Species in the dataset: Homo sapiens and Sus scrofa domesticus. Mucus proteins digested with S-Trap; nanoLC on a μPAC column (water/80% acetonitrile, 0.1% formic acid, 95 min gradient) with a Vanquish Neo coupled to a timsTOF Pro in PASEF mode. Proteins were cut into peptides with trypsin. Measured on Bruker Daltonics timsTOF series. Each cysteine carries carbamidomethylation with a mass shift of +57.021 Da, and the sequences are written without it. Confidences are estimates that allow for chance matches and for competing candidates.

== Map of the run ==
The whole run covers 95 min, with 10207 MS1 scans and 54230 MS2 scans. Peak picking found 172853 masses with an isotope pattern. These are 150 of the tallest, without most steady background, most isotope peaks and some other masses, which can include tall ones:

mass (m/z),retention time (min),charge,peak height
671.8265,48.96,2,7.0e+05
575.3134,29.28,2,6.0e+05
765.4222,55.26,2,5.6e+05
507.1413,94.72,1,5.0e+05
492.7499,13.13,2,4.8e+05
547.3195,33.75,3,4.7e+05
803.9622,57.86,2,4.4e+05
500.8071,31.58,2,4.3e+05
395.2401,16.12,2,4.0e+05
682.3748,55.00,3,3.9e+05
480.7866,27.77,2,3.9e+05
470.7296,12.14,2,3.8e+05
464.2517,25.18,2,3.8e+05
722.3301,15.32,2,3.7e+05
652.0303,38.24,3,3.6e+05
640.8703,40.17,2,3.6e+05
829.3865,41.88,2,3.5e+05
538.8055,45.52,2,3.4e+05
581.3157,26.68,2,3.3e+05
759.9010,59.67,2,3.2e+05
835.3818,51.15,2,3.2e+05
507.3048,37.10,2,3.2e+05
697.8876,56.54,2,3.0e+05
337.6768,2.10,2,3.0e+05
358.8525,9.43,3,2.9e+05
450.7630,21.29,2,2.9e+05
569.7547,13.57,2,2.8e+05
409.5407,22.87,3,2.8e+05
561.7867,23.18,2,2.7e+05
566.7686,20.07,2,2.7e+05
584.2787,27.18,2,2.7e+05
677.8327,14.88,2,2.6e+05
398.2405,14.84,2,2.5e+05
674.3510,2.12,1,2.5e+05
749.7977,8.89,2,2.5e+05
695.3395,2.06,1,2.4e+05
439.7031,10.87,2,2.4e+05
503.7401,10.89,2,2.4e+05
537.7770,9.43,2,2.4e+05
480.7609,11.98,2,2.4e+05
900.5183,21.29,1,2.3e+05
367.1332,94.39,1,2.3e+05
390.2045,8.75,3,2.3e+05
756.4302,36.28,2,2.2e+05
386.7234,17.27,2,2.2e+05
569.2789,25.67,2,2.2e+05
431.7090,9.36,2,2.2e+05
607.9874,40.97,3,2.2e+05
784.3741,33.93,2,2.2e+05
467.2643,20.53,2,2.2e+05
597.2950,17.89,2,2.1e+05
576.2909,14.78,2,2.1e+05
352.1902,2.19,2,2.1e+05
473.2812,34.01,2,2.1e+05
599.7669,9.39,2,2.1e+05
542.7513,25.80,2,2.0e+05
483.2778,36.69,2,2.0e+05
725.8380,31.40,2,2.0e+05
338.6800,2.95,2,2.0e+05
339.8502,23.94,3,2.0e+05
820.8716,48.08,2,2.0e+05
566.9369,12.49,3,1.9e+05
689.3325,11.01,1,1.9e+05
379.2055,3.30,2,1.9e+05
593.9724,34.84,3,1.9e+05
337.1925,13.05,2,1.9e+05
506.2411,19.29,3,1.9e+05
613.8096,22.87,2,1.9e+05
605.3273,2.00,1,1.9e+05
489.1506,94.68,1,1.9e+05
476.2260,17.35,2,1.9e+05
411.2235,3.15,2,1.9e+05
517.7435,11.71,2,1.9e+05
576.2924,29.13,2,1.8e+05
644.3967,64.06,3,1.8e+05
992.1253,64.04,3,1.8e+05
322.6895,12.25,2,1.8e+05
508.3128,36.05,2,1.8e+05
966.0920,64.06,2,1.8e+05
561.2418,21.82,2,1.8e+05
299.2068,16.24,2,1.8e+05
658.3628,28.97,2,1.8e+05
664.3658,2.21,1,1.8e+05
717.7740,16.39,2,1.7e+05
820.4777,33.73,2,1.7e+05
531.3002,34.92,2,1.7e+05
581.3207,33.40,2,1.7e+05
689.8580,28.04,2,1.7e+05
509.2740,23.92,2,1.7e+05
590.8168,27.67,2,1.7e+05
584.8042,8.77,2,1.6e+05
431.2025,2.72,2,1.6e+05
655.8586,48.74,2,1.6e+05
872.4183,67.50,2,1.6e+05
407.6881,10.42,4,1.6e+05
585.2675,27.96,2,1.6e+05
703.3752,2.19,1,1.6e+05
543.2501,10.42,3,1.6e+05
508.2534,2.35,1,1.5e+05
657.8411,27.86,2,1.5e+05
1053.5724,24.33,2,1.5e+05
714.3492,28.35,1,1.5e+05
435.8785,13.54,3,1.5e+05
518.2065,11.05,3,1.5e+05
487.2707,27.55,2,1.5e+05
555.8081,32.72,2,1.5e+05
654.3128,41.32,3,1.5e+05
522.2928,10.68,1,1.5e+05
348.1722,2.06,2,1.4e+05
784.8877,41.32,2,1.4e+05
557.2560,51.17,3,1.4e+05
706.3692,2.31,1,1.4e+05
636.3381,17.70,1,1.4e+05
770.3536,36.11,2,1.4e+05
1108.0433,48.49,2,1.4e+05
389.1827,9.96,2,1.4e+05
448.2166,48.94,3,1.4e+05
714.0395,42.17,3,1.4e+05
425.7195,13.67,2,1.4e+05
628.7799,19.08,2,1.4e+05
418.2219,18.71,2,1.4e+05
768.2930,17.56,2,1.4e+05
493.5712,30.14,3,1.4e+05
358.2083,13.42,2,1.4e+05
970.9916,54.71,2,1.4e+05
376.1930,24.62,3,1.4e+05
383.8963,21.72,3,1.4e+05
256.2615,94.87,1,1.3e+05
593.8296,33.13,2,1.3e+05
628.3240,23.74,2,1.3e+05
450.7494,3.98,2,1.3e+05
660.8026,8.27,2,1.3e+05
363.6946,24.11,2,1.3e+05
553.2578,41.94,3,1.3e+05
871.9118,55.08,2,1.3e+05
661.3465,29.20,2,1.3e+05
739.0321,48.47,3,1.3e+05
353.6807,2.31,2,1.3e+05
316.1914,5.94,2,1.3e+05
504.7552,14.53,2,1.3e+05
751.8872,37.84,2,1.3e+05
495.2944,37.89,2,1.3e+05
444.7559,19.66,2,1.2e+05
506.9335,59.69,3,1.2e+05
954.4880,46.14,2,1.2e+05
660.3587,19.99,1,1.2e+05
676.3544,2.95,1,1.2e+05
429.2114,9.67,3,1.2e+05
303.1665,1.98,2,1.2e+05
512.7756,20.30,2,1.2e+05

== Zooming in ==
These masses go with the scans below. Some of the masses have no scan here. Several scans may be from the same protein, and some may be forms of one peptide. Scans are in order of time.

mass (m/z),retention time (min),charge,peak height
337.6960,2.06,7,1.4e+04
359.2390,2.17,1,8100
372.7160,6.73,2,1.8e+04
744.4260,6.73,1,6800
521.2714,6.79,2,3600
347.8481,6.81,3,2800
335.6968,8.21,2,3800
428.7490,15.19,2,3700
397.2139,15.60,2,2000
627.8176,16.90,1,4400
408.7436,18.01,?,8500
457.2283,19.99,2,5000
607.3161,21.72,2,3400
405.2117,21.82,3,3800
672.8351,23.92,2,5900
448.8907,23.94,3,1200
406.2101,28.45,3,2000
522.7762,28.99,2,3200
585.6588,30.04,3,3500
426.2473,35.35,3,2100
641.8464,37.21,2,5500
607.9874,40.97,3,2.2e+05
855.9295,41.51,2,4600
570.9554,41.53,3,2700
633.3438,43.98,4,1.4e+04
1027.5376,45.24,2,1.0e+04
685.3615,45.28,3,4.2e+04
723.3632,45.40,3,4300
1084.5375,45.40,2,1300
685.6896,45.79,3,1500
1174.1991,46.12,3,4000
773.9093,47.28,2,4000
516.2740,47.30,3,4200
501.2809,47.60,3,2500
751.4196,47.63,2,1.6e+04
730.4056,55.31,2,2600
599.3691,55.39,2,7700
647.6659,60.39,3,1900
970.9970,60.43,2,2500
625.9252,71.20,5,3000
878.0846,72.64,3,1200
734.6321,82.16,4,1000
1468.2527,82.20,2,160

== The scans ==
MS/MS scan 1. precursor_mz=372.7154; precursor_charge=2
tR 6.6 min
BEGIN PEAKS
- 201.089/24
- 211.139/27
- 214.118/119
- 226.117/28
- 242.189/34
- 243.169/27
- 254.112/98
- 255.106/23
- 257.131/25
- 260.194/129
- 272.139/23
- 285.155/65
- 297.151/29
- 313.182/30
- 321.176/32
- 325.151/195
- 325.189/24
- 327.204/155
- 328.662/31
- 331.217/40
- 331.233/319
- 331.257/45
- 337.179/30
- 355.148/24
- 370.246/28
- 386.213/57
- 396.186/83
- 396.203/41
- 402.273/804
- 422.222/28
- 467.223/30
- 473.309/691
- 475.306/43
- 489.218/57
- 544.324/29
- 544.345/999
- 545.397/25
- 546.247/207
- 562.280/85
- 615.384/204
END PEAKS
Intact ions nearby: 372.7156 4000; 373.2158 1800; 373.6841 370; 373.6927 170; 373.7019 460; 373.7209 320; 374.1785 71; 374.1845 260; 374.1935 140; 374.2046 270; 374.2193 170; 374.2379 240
Candidate sequences:
#1 EAAAAALK 99%
Peaks accounted for: b2 201.089 | internal-AAA 214.118 | y2-H2O 242.189 | y2-NH3 243.169 | b3-H2O 254.112 | y2 260.194 | internal-AAAA 285.155 | b4-H2O 325.151 | internal-AAAL 327.204 | y3 331.233 | b5-H2O 396.186 | y4 402.273 | b6-H2O 467.223 | y5 473.309 | y6 544.345 | y7 615.384

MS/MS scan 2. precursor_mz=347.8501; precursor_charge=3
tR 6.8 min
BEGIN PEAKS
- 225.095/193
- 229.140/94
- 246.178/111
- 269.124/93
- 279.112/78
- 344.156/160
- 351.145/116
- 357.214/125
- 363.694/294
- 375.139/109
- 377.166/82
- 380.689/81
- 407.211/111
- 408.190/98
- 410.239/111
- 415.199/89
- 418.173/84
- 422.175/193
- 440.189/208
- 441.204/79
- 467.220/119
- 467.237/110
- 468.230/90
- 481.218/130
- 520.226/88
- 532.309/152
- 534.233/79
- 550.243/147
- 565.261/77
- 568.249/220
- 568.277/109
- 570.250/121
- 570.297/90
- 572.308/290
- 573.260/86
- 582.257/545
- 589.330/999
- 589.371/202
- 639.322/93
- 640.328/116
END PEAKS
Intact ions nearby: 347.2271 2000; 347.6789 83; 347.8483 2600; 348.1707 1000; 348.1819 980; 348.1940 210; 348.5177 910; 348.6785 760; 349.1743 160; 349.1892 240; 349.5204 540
Candidate sequences:
#1 DLSHGSAQVK 99%
Peaks accounted for: y2 246.178 | internal-GSAQ 344.156 | y3-NH3 357.214 | y7++ 363.694 | y8++ 407.211 | y5 532.309 | y6-NH3 572.308 | y6 589.330

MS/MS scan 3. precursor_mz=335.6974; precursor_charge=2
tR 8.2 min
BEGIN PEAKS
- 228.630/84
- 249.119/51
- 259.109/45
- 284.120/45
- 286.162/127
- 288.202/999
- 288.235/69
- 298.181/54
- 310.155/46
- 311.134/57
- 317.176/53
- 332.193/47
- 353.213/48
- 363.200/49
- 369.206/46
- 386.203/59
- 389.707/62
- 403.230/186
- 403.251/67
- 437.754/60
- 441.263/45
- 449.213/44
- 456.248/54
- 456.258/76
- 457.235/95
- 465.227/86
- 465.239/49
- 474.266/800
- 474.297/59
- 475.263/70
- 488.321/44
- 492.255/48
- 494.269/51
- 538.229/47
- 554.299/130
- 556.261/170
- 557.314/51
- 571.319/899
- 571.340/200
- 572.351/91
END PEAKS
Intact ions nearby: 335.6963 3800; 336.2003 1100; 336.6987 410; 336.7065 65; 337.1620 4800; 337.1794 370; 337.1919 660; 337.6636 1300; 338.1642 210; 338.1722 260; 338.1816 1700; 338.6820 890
Candidate sequences:
#1 VPAAQGK 98%
Peaks accounted for: y6++ 286.162 | y3 332.193 | y4-NH3 386.203 | y4 403.230 | y5 474.266 | y6 571.319

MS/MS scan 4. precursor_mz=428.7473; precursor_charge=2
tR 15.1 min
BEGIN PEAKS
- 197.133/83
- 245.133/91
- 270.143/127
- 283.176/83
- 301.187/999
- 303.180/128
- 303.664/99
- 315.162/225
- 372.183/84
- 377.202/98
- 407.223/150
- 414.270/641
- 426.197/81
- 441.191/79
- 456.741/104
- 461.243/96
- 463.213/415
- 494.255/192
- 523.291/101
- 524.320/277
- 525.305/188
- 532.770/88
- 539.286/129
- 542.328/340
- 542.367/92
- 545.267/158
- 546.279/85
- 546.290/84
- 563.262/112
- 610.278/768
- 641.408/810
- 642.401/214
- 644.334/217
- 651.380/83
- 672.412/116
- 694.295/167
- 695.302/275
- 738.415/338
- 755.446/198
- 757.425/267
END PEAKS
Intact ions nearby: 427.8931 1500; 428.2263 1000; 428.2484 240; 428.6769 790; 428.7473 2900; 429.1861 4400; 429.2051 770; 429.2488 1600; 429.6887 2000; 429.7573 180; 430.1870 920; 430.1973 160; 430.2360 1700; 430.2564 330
Candidate sequences:
#1 TNVQLPGK 99%
Peaks accounted for: y3-H2O 283.176 | y3 301.187 | b3 315.162 | y4 414.270 | b4-NH3 426.197 | y5-NH3 525.305 | b5-NH3 539.286 | y5 542.328 | y6 641.408 | y7-NH3 738.415 | y7 755.446

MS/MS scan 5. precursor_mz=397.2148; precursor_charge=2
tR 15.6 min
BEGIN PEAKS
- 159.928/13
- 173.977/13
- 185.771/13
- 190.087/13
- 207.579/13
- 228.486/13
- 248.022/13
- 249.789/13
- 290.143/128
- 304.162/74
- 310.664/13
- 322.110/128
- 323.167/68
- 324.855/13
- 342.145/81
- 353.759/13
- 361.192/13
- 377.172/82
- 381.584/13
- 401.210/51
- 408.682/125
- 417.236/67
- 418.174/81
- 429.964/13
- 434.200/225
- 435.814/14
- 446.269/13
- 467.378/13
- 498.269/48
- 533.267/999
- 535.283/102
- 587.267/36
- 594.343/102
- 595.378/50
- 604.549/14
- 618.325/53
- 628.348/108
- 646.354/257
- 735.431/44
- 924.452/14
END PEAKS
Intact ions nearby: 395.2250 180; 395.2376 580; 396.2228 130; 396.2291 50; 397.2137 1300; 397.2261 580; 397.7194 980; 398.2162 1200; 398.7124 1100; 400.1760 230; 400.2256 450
Candidate sequences:
#1 FIVGSDR 99%
Peaks accounted for: y2 290.143 | y3 377.172 | y4 434.200 | y5 533.267 | y6-H2O 628.348 | y6 646.354

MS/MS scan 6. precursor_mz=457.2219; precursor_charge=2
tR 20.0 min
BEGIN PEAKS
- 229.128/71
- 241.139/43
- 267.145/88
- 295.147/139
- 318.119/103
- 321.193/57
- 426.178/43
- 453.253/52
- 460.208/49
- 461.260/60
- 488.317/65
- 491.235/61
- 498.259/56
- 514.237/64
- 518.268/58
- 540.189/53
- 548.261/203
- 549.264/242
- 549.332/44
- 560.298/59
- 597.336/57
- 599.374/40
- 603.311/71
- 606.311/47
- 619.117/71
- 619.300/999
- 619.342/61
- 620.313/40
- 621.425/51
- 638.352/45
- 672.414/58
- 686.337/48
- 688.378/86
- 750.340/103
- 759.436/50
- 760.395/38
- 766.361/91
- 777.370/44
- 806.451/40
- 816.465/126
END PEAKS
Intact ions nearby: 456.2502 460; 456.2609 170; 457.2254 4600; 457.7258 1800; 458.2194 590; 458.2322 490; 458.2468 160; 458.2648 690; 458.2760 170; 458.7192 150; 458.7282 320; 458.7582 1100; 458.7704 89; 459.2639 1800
Candidate sequences:
#1 FFAGGVCR 99%
Peaks accounted for: a2 267.145 | b2 295.147 | y2-NH3 318.119 | y4 491.235 | y5 548.261 | y6 619.300 | y7 766.361

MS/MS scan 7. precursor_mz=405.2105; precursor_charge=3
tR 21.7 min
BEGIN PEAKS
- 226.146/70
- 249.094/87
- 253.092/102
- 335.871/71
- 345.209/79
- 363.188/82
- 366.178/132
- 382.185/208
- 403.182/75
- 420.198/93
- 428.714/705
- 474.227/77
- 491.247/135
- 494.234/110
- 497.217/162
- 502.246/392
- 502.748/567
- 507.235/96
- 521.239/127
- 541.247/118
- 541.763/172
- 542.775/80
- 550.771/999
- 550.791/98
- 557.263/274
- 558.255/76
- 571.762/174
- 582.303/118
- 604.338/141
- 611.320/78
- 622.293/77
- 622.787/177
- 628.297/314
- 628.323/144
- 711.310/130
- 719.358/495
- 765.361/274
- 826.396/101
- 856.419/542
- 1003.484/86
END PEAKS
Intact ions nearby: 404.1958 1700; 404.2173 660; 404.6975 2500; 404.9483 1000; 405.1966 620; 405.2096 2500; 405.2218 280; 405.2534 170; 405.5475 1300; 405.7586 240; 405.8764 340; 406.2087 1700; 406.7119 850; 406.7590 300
Candidate sequences:
#1 IPFHDLQSEK 99%
Peaks accounted for: internal-HD 253.092 | y3 363.188 | internal-HDL 366.178 | internal-PFH 382.185 | y7-NH3++ 420.198 | y7++ 428.714 | y4 491.247 | internal-HDLQ 494.234 | internal-PFHD 497.217 | y8++ 502.246 | y9-H2O++ 541.763 | y9++ 550.771 | y6 719.358 | y7 856.419 | y8 1003.484

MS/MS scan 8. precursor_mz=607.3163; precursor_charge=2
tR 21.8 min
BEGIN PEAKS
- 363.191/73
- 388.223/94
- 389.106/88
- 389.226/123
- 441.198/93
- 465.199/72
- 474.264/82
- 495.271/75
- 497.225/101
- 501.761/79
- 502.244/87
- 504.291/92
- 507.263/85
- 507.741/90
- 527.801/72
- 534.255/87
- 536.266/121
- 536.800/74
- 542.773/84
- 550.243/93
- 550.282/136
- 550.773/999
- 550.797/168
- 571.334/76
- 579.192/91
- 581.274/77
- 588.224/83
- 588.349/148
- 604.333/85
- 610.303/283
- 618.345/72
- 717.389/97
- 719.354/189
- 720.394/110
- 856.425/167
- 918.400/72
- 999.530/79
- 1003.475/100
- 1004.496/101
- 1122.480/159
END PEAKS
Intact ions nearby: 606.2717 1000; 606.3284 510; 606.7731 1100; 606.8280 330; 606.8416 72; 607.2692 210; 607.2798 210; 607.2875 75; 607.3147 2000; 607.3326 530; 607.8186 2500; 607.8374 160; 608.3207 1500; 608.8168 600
The same neutral mass as scan 7, in a different charge state and at about the same time. The peaks in common include that scan's y3, y6, y7, y8, y8++ and y9++.
Candidate sequences:
#1 IPFHDLQSEK 99%
Peaks accounted for: y3 363.191 | b4 495.271 | y8++ 502.244 | b9++ 534.255 | y9++ 550.773 | y5 604.333 | b5 610.303 | y6 719.354 | y7 856.425 | y8 1003.475

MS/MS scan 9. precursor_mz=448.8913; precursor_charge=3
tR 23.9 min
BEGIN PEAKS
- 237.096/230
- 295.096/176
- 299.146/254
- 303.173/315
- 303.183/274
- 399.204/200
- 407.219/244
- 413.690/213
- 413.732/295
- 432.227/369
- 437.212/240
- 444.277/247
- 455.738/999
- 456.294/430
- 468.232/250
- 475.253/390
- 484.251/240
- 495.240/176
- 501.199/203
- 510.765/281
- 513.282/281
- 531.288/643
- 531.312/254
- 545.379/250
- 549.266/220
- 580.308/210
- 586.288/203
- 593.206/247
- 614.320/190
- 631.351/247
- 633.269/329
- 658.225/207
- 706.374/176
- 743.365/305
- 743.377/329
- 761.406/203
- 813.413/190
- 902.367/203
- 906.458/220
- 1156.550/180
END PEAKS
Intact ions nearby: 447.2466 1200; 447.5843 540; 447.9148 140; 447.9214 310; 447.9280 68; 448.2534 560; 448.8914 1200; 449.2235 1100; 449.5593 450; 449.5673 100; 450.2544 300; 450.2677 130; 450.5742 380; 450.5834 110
Candidate sequences:
#1 AMVDPAQTVEQR 90%
Peaks accounted for: y2 303.173 | y7-H2O++ 407.219 | y3 432.227 | y8-H2O++ 455.738 | y4-H2O 513.282 | y4 531.288 | y5-H2O 614.320 | y6-NH3 743.365 | y7-H2O 813.413

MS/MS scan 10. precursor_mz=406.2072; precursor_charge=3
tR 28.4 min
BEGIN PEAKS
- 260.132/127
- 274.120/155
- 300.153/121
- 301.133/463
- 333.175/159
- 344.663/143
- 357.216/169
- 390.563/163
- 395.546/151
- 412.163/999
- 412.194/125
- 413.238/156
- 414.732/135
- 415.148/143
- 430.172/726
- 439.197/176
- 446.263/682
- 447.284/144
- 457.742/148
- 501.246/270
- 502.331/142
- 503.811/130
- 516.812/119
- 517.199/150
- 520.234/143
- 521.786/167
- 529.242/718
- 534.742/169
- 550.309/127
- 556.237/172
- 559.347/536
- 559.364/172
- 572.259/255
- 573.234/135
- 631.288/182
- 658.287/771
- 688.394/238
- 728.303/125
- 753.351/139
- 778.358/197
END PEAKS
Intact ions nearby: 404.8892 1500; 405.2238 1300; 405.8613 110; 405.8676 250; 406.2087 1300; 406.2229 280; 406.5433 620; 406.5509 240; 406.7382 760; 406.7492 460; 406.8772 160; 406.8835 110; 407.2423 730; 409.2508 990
Candidate sequences:
#1 HYEVEILDAK 90%
Peaks accounted for: b2 301.133 | y3 333.175 | b3-H2O 412.163 | internal-ILDA 413.238 | b3 430.172 | y4 446.263 | a4 501.246 | b4 529.242 | y5 559.347 | b5 658.287 | y6 688.394 | b6-H2O 753.351

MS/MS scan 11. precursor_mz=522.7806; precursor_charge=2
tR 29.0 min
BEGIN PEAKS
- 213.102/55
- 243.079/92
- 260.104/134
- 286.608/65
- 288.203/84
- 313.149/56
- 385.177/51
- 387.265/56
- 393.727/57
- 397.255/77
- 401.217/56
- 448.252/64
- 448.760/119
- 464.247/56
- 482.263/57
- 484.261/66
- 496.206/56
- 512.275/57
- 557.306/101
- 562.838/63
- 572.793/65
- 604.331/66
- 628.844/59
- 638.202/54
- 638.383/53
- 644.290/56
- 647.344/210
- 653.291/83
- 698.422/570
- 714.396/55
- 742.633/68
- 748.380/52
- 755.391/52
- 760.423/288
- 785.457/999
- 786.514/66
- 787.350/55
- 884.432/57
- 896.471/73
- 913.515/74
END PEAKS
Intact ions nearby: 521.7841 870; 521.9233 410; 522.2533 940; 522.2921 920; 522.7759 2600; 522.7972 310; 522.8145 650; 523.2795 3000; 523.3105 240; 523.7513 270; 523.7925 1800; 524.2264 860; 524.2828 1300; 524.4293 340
Candidate sequences:
#1 MQSPVDVIR 99%
Peaks accounted for: b2-NH3 243.079 | b2 260.104 | y2 288.203 | internal-QSP 313.149 | y3 387.265 | y8-H2O++ 448.252 | y6 698.422 | y7 785.457 | y8-NH3 896.471 | y8 913.515

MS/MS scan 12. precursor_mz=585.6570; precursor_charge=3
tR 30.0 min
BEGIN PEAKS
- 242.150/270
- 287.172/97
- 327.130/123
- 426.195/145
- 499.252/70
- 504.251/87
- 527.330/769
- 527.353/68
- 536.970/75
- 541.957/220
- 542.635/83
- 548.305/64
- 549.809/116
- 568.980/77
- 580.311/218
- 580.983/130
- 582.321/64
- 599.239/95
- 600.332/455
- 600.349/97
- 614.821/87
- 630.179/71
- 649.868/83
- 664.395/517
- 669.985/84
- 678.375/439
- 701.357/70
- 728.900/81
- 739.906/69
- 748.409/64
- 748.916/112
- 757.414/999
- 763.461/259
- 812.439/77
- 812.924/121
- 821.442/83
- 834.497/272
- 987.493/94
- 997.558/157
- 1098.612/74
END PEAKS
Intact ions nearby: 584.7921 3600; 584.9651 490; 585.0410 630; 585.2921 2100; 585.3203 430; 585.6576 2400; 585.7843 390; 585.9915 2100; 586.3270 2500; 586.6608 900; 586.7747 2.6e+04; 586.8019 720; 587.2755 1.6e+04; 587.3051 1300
Candidate sequences:
#1 LQGTGVTTYAVHPGVVR 99%
Peaks accounted for: b2 242.150 | y5 527.330 | y10++ 549.809 | y11++ 600.332 | b12++ 614.821 | y12++ 649.868 | y6 664.395 | y13++ 678.375 | y14++ 728.900 | y15-H2O++ 748.409 | y15-H2O++ iso1 748.916 | y15++ 757.414 | y7 763.461 | y16-H2O++ 812.439 | y16-NH3++ 812.924 | y16++ 821.442 | y8 834.497 | y9 997.558 | y10 1098.612

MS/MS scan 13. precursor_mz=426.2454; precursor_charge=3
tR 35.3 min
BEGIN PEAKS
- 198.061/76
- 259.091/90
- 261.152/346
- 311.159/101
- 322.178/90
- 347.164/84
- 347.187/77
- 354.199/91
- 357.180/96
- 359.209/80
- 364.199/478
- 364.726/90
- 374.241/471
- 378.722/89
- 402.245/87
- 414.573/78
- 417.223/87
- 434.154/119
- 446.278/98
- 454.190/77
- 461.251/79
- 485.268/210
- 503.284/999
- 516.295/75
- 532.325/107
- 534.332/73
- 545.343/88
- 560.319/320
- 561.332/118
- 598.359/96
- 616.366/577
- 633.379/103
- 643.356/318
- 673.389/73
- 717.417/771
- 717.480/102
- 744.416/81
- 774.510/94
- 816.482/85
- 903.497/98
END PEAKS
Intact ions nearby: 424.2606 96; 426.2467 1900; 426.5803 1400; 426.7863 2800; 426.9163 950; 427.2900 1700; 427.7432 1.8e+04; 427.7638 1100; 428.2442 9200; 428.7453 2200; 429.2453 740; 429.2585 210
Candidate sequences:
#1 IIFEGTLLSQR 75%
Peaks accounted for: y6++ 359.209 | b3 374.241 | y7-H2O++ 378.722 | b4-H2O 485.268 | b4 503.284 | y5-H2O 598.359 | y5 616.366 | b6-H2O 643.356 | y6 717.417 | y8 903.497

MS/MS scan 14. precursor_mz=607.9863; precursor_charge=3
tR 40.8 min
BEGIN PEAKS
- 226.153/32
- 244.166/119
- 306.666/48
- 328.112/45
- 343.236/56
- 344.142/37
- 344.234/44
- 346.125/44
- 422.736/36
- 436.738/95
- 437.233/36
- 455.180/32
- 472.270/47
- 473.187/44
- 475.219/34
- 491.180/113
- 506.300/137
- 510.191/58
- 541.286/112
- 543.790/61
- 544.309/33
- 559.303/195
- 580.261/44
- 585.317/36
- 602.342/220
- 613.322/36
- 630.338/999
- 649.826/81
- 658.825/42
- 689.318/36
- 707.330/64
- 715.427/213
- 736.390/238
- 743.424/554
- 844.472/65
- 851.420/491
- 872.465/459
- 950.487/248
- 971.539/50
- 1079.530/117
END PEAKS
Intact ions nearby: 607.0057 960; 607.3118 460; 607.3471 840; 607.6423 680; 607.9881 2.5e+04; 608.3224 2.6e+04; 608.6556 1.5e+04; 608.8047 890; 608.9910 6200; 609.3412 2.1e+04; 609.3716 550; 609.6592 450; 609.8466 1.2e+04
Candidate sequences:
#1 LTHQEDILEGQALAQR 60%
Peaks accounted for: y8++ 436.738 | y7 743.424 | y8 872.465 | b8 950.487 | b9 1079.530

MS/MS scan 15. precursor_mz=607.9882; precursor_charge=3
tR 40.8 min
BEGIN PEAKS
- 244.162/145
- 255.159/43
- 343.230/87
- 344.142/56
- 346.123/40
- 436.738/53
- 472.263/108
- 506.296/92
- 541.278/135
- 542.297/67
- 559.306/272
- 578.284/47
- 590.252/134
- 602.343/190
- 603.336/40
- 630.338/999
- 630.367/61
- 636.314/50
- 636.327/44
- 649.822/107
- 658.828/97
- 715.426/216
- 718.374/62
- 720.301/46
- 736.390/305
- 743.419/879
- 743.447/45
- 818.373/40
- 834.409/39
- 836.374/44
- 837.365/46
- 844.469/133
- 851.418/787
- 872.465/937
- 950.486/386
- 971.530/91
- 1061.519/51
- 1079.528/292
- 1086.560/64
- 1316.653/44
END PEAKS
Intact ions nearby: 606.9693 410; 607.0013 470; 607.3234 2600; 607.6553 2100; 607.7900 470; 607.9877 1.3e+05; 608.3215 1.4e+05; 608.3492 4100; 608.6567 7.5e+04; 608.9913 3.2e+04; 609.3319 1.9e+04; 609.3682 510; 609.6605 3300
Candidate sequences:
#1 LTHQEDILEGQALAQR 60%
Peaks accounted for: y8++ 436.738 | y7 743.419 | y8 872.465 | b8 950.486 | b9-H2O 1061.519 | b9 1079.528

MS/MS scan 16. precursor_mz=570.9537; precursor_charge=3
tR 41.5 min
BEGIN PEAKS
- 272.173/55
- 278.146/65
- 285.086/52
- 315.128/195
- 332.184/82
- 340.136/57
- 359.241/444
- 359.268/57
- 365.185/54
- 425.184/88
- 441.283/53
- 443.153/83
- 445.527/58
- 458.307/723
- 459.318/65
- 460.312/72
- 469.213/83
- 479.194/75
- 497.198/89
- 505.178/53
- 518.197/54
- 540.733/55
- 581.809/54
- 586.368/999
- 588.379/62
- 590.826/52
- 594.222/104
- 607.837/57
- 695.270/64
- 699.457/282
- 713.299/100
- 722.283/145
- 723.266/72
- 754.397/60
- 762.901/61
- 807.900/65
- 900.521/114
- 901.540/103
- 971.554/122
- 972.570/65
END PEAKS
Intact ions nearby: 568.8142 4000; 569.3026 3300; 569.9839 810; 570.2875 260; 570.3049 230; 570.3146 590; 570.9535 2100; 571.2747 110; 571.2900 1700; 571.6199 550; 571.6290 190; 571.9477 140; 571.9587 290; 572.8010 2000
Candidate sequences:
#1 GEFYNEASNLQVAIR 99%
Peaks accounted for: internal-NEA 315.128 | y3 359.241 | internal-FYN 425.184 | y4-NH3 441.283 | y4 458.307 | b4-H2O 479.194 | b4 497.198 | y5 586.368 | b5-NH3 594.222 | y11++ 607.837 | y6 699.457 | b6-H2O 722.283 | b6-NH3 723.266 | y13++ 762.901 | y8 900.521 | y9 971.554

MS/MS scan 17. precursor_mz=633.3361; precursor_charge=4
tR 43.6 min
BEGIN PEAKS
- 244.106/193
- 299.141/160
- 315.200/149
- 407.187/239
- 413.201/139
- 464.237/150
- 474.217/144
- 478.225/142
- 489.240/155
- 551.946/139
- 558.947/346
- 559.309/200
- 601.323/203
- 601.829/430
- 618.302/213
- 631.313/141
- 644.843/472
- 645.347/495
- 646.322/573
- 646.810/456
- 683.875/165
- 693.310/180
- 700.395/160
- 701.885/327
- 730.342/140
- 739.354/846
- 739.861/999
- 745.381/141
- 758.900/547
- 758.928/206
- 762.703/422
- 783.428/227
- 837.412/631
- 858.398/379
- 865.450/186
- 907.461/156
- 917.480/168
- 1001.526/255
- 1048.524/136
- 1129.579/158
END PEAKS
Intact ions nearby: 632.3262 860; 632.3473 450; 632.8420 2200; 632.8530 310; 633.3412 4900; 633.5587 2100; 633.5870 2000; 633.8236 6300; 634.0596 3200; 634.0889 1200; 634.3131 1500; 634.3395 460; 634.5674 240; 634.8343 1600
Candidate sequences:
#1 ISTEVGITNVDLSTVDKDQSIAPK 90%
Peaks accounted for: y3 315.200 | b4-H2O 413.201 | y11++ 601.323 | y12++ 644.843 | y12++ iso1 645.347 | b7 700.395 | y14++ 758.900 | b8-H2O 783.428 | y16++ 865.450 | y17-NH3++ 907.461 | y9 1001.526 | b11 1129.579

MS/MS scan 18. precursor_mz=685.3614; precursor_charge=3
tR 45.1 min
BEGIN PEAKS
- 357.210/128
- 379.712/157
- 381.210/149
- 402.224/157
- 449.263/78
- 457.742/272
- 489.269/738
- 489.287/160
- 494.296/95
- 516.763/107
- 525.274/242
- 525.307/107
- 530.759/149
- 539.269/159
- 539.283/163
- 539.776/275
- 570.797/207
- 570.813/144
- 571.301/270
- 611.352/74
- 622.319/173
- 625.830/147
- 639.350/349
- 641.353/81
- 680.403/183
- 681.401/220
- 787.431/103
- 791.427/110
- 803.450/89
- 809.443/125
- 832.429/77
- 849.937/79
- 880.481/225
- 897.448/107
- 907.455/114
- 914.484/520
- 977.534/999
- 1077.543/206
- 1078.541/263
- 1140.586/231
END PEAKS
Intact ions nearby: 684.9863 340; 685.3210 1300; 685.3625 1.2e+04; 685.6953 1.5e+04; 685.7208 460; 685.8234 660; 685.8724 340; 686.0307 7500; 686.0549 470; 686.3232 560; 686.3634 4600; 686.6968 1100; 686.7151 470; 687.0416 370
Candidate sequences:
#1 LKDPANFQYPAESVLAYK 99%
Peaks accounted for: b3 357.210 | y3 381.210 | b8++ 457.742 | y9++ 489.269 | y4 494.296 | b5 525.307 | b9-NH3++ 530.759 | b9++ 539.269 | y10++ 570.797 | y10++ iso1 571.301 | a6 611.352 | b6-NH3 622.319 | y11-H2O++ 625.830 | b6 639.350 | y6 680.403 | y7-H2O 791.427 | y7 809.443 | y8 880.481 | b8-NH3 897.448 | b8 914.484 | y9 977.534 | b9 1077.543 | b9 iso1 1078.541 | y10 1140.586

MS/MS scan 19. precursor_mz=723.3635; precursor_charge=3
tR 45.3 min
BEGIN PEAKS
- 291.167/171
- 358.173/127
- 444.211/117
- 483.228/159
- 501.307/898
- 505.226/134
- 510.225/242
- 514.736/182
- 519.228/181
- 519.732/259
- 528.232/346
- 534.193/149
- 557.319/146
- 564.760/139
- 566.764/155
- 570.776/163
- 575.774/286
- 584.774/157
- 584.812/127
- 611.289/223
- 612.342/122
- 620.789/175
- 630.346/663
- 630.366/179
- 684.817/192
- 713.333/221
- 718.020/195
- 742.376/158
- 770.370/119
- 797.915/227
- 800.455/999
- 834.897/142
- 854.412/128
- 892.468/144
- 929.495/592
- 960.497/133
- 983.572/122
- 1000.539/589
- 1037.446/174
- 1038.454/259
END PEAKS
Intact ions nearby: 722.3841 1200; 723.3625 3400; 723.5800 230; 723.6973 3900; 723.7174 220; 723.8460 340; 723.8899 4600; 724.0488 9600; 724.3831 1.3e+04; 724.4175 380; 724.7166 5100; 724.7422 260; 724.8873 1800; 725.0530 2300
Candidate sequences:
#1 EGAQTSLHCALAEGLEPLSGK 90%
Peaks accounted for: y3 291.167 | internal-GAQT 358.173 | y5 501.307 | b10-H2O++ 519.228 | b10++ 528.232 | y11++ 557.319 | b11-H2O++ 575.774 | b11++ 584.774 | b12-H2O++ 611.289 | y6-H2O 612.342 | y6 630.346 | b13++ 684.817 | b14++ 713.333 | y15++ 797.915 | y8 800.455 | y9 929.495 | y10 1000.539 | b10-H2O 1037.446

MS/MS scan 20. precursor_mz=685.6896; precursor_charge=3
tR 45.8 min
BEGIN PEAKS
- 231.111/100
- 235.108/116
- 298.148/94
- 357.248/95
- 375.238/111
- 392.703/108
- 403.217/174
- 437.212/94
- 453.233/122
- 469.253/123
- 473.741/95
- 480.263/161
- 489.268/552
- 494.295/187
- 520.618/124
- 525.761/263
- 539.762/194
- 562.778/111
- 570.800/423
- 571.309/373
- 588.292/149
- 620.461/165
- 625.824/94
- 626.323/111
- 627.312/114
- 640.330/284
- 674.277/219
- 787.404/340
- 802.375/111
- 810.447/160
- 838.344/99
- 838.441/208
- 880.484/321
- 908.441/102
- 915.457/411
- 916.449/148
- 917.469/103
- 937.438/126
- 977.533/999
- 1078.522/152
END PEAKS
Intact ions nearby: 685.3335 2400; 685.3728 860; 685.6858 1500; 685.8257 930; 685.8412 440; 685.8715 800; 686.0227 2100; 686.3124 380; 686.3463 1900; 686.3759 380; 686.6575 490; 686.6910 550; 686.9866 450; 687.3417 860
Relative to scan 18, the neutral mass is about 0.98 Da heavier. Recurring here: scan 18's y4, y8, y9, y9++ and y10++. Moved by the same mass, divided by the ion's charge: scan 18's b6 to 640.330, b8 to 915.457, b9 to 1078.522, b9++ to 539.762.
Candidate sequences:
#1 LKDPAN(deam)FQYPAESVLAYK 85%
Peaks accounted for: internal-AY 235.108 | y9-H2O++ 480.263 | y9++ 489.268 | y4 494.295 | b9++ 539.762 | y10++ 570.800 | b10++ 588.292 | y11-H2O++ 625.824 | y11-NH3++ 626.323 | b6 640.330 | b7 787.404 | y8 880.484 | b8 915.457 | y9 977.533 | b9 1078.522

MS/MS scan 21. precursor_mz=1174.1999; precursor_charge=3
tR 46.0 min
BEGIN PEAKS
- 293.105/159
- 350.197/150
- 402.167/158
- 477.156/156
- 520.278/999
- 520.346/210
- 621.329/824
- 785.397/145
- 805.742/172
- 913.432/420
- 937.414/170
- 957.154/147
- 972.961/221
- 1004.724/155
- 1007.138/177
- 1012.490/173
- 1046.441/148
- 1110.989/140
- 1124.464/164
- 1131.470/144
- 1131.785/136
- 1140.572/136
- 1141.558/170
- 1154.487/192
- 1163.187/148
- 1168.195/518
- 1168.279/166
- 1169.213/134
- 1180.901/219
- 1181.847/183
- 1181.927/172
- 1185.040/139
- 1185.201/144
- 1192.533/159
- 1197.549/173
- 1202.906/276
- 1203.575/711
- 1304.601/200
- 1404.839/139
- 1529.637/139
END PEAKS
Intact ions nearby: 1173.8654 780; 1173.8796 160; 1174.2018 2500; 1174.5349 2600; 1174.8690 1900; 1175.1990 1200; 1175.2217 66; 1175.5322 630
Candidate sequences:
#1 AHIANPSGASTECFVTDNADGTYQVEYTPFEK as its M+1 isotope 40%
#2 AHIAN(deam)PSGASTECFVTDNADGTYQVEYTPFEK 10%
#3 AHIANPSGASTECFVTDN(deam)ADGTYQVEYTPFEK 5%
Peaks accounted for (top candidate): internal-TDNA 402.167 | y4 520.278 | y5 621.329 | y7 913.432 | y8 1012.490 | y9 1140.572 | precursor-NH3+++ 1168.195 | y20++ 1192.533

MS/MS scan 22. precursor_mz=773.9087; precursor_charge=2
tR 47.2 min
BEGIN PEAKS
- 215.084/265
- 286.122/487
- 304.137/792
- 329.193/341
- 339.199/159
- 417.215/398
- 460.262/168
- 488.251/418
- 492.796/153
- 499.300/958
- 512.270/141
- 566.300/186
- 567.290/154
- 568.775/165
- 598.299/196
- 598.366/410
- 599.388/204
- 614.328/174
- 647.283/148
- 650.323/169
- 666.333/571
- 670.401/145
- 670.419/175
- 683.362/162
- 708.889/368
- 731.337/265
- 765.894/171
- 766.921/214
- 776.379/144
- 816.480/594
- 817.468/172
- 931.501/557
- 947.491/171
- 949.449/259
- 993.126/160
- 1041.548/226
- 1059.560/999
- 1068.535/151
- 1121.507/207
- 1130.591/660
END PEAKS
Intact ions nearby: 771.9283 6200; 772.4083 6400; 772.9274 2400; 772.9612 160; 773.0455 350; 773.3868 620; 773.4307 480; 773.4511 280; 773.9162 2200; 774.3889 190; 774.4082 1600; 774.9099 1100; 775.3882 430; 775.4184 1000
Candidate sequences:
#1 MTALAQDFAVGLGPR 99%
Peaks accounted for: b2-H2O 215.084 | b3-H2O 286.122 | b3 304.137 | y3 329.193 | b4 417.215 | a5 460.262 | b5 488.251 | y5 499.300 | b6-H2O 598.299 | y6 598.366 | b7 731.337 | y8 816.480 | y9 931.501 | b9 949.449 | y10-H2O 1041.548 | y10 1059.560 | y11 1130.591

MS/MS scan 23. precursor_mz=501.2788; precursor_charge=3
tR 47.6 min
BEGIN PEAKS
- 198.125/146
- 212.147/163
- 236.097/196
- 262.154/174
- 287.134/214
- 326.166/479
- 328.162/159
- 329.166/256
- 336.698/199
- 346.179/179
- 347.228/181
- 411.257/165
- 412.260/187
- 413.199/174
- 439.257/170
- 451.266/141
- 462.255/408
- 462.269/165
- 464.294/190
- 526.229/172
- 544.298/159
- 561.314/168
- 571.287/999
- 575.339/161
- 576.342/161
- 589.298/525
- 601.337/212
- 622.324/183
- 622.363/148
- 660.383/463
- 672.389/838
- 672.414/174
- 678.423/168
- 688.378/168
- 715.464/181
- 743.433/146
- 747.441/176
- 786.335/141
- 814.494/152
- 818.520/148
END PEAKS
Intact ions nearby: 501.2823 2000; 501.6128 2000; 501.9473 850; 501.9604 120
Candidate sequences:
#1 SPFTVGVAAPLDLSK 98%
Peaks accounted for: y6++ 336.698 | y3 347.228 | internal-PLDL 439.257 | y4 462.255 | b6-H2O 571.287 | y5 575.339 | b6 589.298 | internal-PFTVGV 601.337 | y6 672.389 | b7 688.378 | y7 743.433

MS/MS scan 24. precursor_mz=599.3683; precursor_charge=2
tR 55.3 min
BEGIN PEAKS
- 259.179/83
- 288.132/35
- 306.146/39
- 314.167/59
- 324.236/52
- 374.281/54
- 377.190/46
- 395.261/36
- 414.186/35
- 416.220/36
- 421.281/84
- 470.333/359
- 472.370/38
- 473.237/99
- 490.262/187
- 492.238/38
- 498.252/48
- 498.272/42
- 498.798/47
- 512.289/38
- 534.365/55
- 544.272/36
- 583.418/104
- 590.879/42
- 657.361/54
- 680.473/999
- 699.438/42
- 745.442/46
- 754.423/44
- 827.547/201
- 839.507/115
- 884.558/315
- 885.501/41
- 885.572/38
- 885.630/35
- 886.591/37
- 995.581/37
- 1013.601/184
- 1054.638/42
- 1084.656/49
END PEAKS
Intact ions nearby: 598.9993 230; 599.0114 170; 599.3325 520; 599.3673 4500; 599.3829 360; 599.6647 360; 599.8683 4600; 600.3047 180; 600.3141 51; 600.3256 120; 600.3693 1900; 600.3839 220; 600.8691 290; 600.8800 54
Candidate sequences:
#1 LAEGFPLPLLK 99%
Peaks accounted for: b3 314.167 | internal-PLPL 421.281 | y4 470.333 | y9-NH3++ 498.798 | internal-PLPLL 534.365 | y5 583.418 | y6 680.473 | y7 827.547 | y8 884.558 | y9-H2O 995.581 | y9 1013.601 | y10 1084.656

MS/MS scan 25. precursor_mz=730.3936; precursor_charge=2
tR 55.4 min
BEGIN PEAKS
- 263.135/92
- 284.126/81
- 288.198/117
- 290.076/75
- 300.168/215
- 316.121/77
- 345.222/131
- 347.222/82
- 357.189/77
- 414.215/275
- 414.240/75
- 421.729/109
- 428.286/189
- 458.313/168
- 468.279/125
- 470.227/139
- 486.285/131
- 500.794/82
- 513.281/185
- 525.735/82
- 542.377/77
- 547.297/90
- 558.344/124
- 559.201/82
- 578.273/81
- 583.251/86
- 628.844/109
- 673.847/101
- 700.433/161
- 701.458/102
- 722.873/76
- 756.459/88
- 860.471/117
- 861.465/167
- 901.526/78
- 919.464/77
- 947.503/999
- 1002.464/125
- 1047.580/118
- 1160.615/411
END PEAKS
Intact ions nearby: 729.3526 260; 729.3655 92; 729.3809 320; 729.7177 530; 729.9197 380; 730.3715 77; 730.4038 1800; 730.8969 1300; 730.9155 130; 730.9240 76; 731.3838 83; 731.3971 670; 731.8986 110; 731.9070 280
Candidate sequences:
#1 LWNVSCELLGIR 99%
Peaks accounted for: y2 288.198 | b2 300.168 | y3 345.222 | b3 414.215 | y7-H2O++ 421.729 | y4 458.313 | b4 513.281 | y11++ 673.847 | y6 700.433 | y7 860.471 | y8 947.503 | b8 1002.464 | y10 1160.615

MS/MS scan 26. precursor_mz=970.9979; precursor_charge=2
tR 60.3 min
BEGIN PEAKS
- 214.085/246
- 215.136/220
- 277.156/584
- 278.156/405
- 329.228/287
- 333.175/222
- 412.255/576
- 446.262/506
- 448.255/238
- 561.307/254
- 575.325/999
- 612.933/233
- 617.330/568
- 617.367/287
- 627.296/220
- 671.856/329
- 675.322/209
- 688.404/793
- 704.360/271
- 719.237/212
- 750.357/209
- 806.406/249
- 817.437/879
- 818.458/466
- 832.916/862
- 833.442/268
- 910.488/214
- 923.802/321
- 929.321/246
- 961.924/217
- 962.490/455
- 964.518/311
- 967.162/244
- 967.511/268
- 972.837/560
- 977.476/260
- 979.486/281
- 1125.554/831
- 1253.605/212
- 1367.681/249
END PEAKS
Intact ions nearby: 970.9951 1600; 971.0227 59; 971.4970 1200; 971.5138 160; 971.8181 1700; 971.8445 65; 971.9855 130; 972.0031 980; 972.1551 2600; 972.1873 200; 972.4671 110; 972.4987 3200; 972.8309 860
Candidate sequences:
#1 IYLGQLECFSLGNLDAK 99%
Peaks accounted for: b2 277.156 | y3 333.175 | internal-LGQL 412.255 | y4 446.262 | b5 575.325 | y6 617.330 | y11++ 627.296 | y12-NH3++ 675.322 | b6 688.404 | b7 817.437 | y15++ 832.916 | precursor-NH3++ 962.490 | y9 964.518 | b8 977.476 | y11 1253.605

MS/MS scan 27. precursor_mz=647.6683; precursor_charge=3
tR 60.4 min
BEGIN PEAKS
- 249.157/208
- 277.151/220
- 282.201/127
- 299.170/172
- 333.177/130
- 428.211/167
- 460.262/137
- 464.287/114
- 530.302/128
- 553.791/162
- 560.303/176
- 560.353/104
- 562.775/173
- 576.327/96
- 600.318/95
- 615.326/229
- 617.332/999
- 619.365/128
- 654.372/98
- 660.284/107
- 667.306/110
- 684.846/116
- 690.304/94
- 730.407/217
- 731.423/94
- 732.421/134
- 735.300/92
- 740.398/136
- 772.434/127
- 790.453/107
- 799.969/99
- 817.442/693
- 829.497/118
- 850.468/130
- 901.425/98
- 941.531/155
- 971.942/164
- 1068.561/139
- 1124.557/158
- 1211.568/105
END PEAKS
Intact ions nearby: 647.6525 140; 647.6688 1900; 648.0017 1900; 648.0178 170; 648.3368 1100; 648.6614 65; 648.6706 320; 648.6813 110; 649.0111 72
Same neutral mass as scan 26, at another charge and at about the same time. The peaks in common include scan 26's b2, b7, y3 and y6.
Candidate sequences:
#1 IYLGQLECFSLGNLDAK 90%
Peaks accounted for: a2 249.157 | b2 277.151 | internal-LGQ 299.170 | y3 333.177 | internal-GQLE 428.211 | y5 560.303 | y10++ 562.775 | y6 617.332 | y7 730.407 | b7 817.442 | b9 1124.557 | b10 1211.568

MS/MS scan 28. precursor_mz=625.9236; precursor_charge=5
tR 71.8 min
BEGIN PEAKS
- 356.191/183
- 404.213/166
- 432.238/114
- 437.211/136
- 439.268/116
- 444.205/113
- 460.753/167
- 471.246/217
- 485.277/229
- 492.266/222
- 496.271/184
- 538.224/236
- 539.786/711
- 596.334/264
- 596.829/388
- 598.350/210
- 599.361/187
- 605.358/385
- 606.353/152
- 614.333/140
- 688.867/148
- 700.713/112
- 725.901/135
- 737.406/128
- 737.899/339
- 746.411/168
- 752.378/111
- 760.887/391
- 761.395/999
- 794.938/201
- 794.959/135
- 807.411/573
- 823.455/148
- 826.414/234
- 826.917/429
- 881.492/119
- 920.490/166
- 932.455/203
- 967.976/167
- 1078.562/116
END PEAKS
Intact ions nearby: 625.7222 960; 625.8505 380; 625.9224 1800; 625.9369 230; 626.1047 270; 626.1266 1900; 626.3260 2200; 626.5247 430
Candidate sequences:
#1 KVADALTN(deam)AVAHVDDMPNALSALSDLHAHK 60%
#2 KVADALTNAVAHVDDMPN(deam)ALSALSDLHAHK 20%
Peaks accounted for (top candidate): y7++ 404.213 | y8++ 460.753 | b5 485.277 | y4 492.266 | y9++ 496.271 | y10++ 539.786 | y11++ 596.334 | b12++ 596.829 | b6 598.350 | y5 605.358 | y13++ 688.867 | y14++ 737.406 | b15-H2O++ 752.378 | b15++ 761.395 | y7 807.411 | b16++ 826.917 | y8 920.490 | b18++ 932.455 | b19++ 967.976 | y10 1078.562

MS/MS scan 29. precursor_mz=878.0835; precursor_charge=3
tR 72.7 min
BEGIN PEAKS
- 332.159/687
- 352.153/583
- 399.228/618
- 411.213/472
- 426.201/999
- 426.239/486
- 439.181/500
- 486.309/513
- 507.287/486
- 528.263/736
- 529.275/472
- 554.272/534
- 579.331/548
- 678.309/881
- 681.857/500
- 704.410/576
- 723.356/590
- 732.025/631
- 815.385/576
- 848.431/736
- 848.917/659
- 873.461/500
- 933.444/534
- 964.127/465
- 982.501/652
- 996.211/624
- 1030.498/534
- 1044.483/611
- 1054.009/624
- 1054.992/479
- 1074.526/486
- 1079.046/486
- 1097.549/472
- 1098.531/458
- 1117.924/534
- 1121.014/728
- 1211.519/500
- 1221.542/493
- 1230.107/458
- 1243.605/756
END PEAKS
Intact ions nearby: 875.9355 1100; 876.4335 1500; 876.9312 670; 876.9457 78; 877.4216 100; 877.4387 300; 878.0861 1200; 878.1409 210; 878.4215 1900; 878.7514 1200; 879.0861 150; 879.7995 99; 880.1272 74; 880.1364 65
Candidate sequences:
#1 GVEIEGPLSTETNWDIAHMISGFE 60%
Peaks accounted for: y3 352.153 | b4 399.228 | y4 439.181 | b5 528.263 | y19-NH3++ 1044.483 | b20++ 1097.549

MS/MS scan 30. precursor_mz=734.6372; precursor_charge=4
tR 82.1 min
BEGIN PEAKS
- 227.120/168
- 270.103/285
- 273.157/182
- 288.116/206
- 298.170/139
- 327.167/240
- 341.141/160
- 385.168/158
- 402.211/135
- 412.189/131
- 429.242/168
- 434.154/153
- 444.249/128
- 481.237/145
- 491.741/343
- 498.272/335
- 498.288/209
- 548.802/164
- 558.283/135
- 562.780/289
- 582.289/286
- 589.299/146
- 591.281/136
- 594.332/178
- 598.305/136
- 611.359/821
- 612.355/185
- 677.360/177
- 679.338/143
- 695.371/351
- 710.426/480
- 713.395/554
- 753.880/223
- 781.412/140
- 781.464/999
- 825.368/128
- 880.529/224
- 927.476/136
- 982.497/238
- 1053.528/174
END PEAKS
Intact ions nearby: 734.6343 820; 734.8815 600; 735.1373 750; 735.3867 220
Candidate sequences:
#1 TGPAATTLPDGAAAESLVESSEVAVIGFFK 90%
Peaks accounted for: b4 327.167 | b6-H2O 481.237 | y4 498.272 | y10++ 548.802 | b7-H2O 582.289 | y5-NH3 594.332 | y5 611.359 | b8-H2O 695.371 | y6 710.426 | b8 713.395 | y7 781.464 | y8 880.529 | b11 982.497 | b12 1053.528

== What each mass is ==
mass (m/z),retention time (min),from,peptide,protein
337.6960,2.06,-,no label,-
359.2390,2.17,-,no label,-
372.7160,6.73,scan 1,EAAAAALK,NQO1
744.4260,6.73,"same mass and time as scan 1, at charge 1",EAAAAALK,NQO1
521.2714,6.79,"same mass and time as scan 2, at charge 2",DLSHGSAQVK,HBA1 (or a close relative)
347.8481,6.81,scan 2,DLSHGSAQVK,HBA1 (or a close relative)
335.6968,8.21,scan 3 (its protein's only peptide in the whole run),VPAAQGK,Homeobox protein cut-like (A0A8D1MCP5) (rests on one peptide)
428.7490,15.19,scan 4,TNVQLPGK,RDH12
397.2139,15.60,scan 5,FIVGSDR,MESD
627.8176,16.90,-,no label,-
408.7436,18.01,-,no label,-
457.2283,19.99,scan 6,FFAGGVCR,RDH12
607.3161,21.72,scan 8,IPFHDLQSEK,RDH12
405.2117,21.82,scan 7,IPFHDLQSEK,RDH12
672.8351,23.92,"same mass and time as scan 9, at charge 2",AMVDPAQTVEQR,CPT1A
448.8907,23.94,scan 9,AMVDPAQTVEQR,CPT1A
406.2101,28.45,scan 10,HYEVEILDAK,TECR
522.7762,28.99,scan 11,MQSPVDVIR,GALNT12
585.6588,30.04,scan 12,LQGTGVTTYAVHPGVVR,RDH12
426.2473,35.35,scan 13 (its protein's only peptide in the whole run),IIFEGTLLSQR (uncertain),"MALRD1, if the peptide is right (rests on one peptide)"
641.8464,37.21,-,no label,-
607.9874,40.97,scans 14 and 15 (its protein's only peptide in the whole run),LTHQEDILEGQALAQR (uncertain),"OLR1, if the peptide is right (rests on one peptide)"
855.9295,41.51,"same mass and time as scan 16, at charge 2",GEFYNEASNLQVAIR,NDUFV1
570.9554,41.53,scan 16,GEFYNEASNLQVAIR,NDUFV1
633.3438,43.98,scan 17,ISTEVGITNVDLSTVDKDQSIAPK,RPN2
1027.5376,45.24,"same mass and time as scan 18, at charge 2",LKDPANFQYPAESVLAYK,NQO1
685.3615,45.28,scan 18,LKDPANFQYPAESVLAYK,NQO1
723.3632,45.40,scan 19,EGAQTSLHCALAEGLEPLSGK,RDH12
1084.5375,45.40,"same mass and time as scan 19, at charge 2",EGAQTSLHCALAEGLEPLSGK,RDH12
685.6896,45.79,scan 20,LKDPAN(deam)FQYPAESVLAYK,NQO1
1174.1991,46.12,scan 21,AHIANPSGASTECFVTDNADGTYQVEYTPFEK as its M+1 isotope (only a guess),"FLNB, if the peptide is right"
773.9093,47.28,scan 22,MTALAQDFAVGLGPR,CPT1A
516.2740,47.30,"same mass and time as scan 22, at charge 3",MTALAQDFAVGLGPR,CPT1A
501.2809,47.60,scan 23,SPFTVGVAAPLDLSK,FLNB
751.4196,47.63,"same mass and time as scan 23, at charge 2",SPFTVGVAAPLDLSK,FLNB
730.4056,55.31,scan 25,LWNVSCELLGIR,RDH12
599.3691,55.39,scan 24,LAEGFPLPLLK,LBP
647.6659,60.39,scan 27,IYLGQLECFSLGNLDAK,GMDS
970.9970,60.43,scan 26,IYLGQLECFSLGNLDAK,GMDS
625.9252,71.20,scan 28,KVADALTN(deam)AVAHVDDMPNALSALSDLHAHK (uncertain),"HBA1 (or a close relative), if the peptide is right"
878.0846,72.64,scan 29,GVEIEGPLSTETNWDIAHMISGFE (uncertain),"PSMB4, if the peptide is right"
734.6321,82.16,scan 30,TGPAATTLPDGAAAESLVESSEVAVIGFFK,P4HB
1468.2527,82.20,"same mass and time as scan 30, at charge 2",TGPAATTLPDGAAAESLVESSEVAVIGFFK,P4HB

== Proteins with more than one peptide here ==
- Scans 1, 18 and 20: 2 peptides of NAD(P)H dehydrogenase [quinone] 1 (NQO1, P15559). These scans cover residues 24-31 and 60-77 of its 274 residues.
- Scans 4, 6, 7, 8, 12, 19 and 25: 6 peptides of Retinol dehydrogenase 12 (RDH12, Q96NR8). These scans cover residues 25-40, 183-192, 218-234, 260-280 and 303-314 of its 316 residues.
- Scans 9 and 22: 2 peptides of Carnitine O-palmitoyltransferase 1, liver isoform (CPT1A, P50416). These scans cover residues 202-216 and 618-629 of its 773 residues.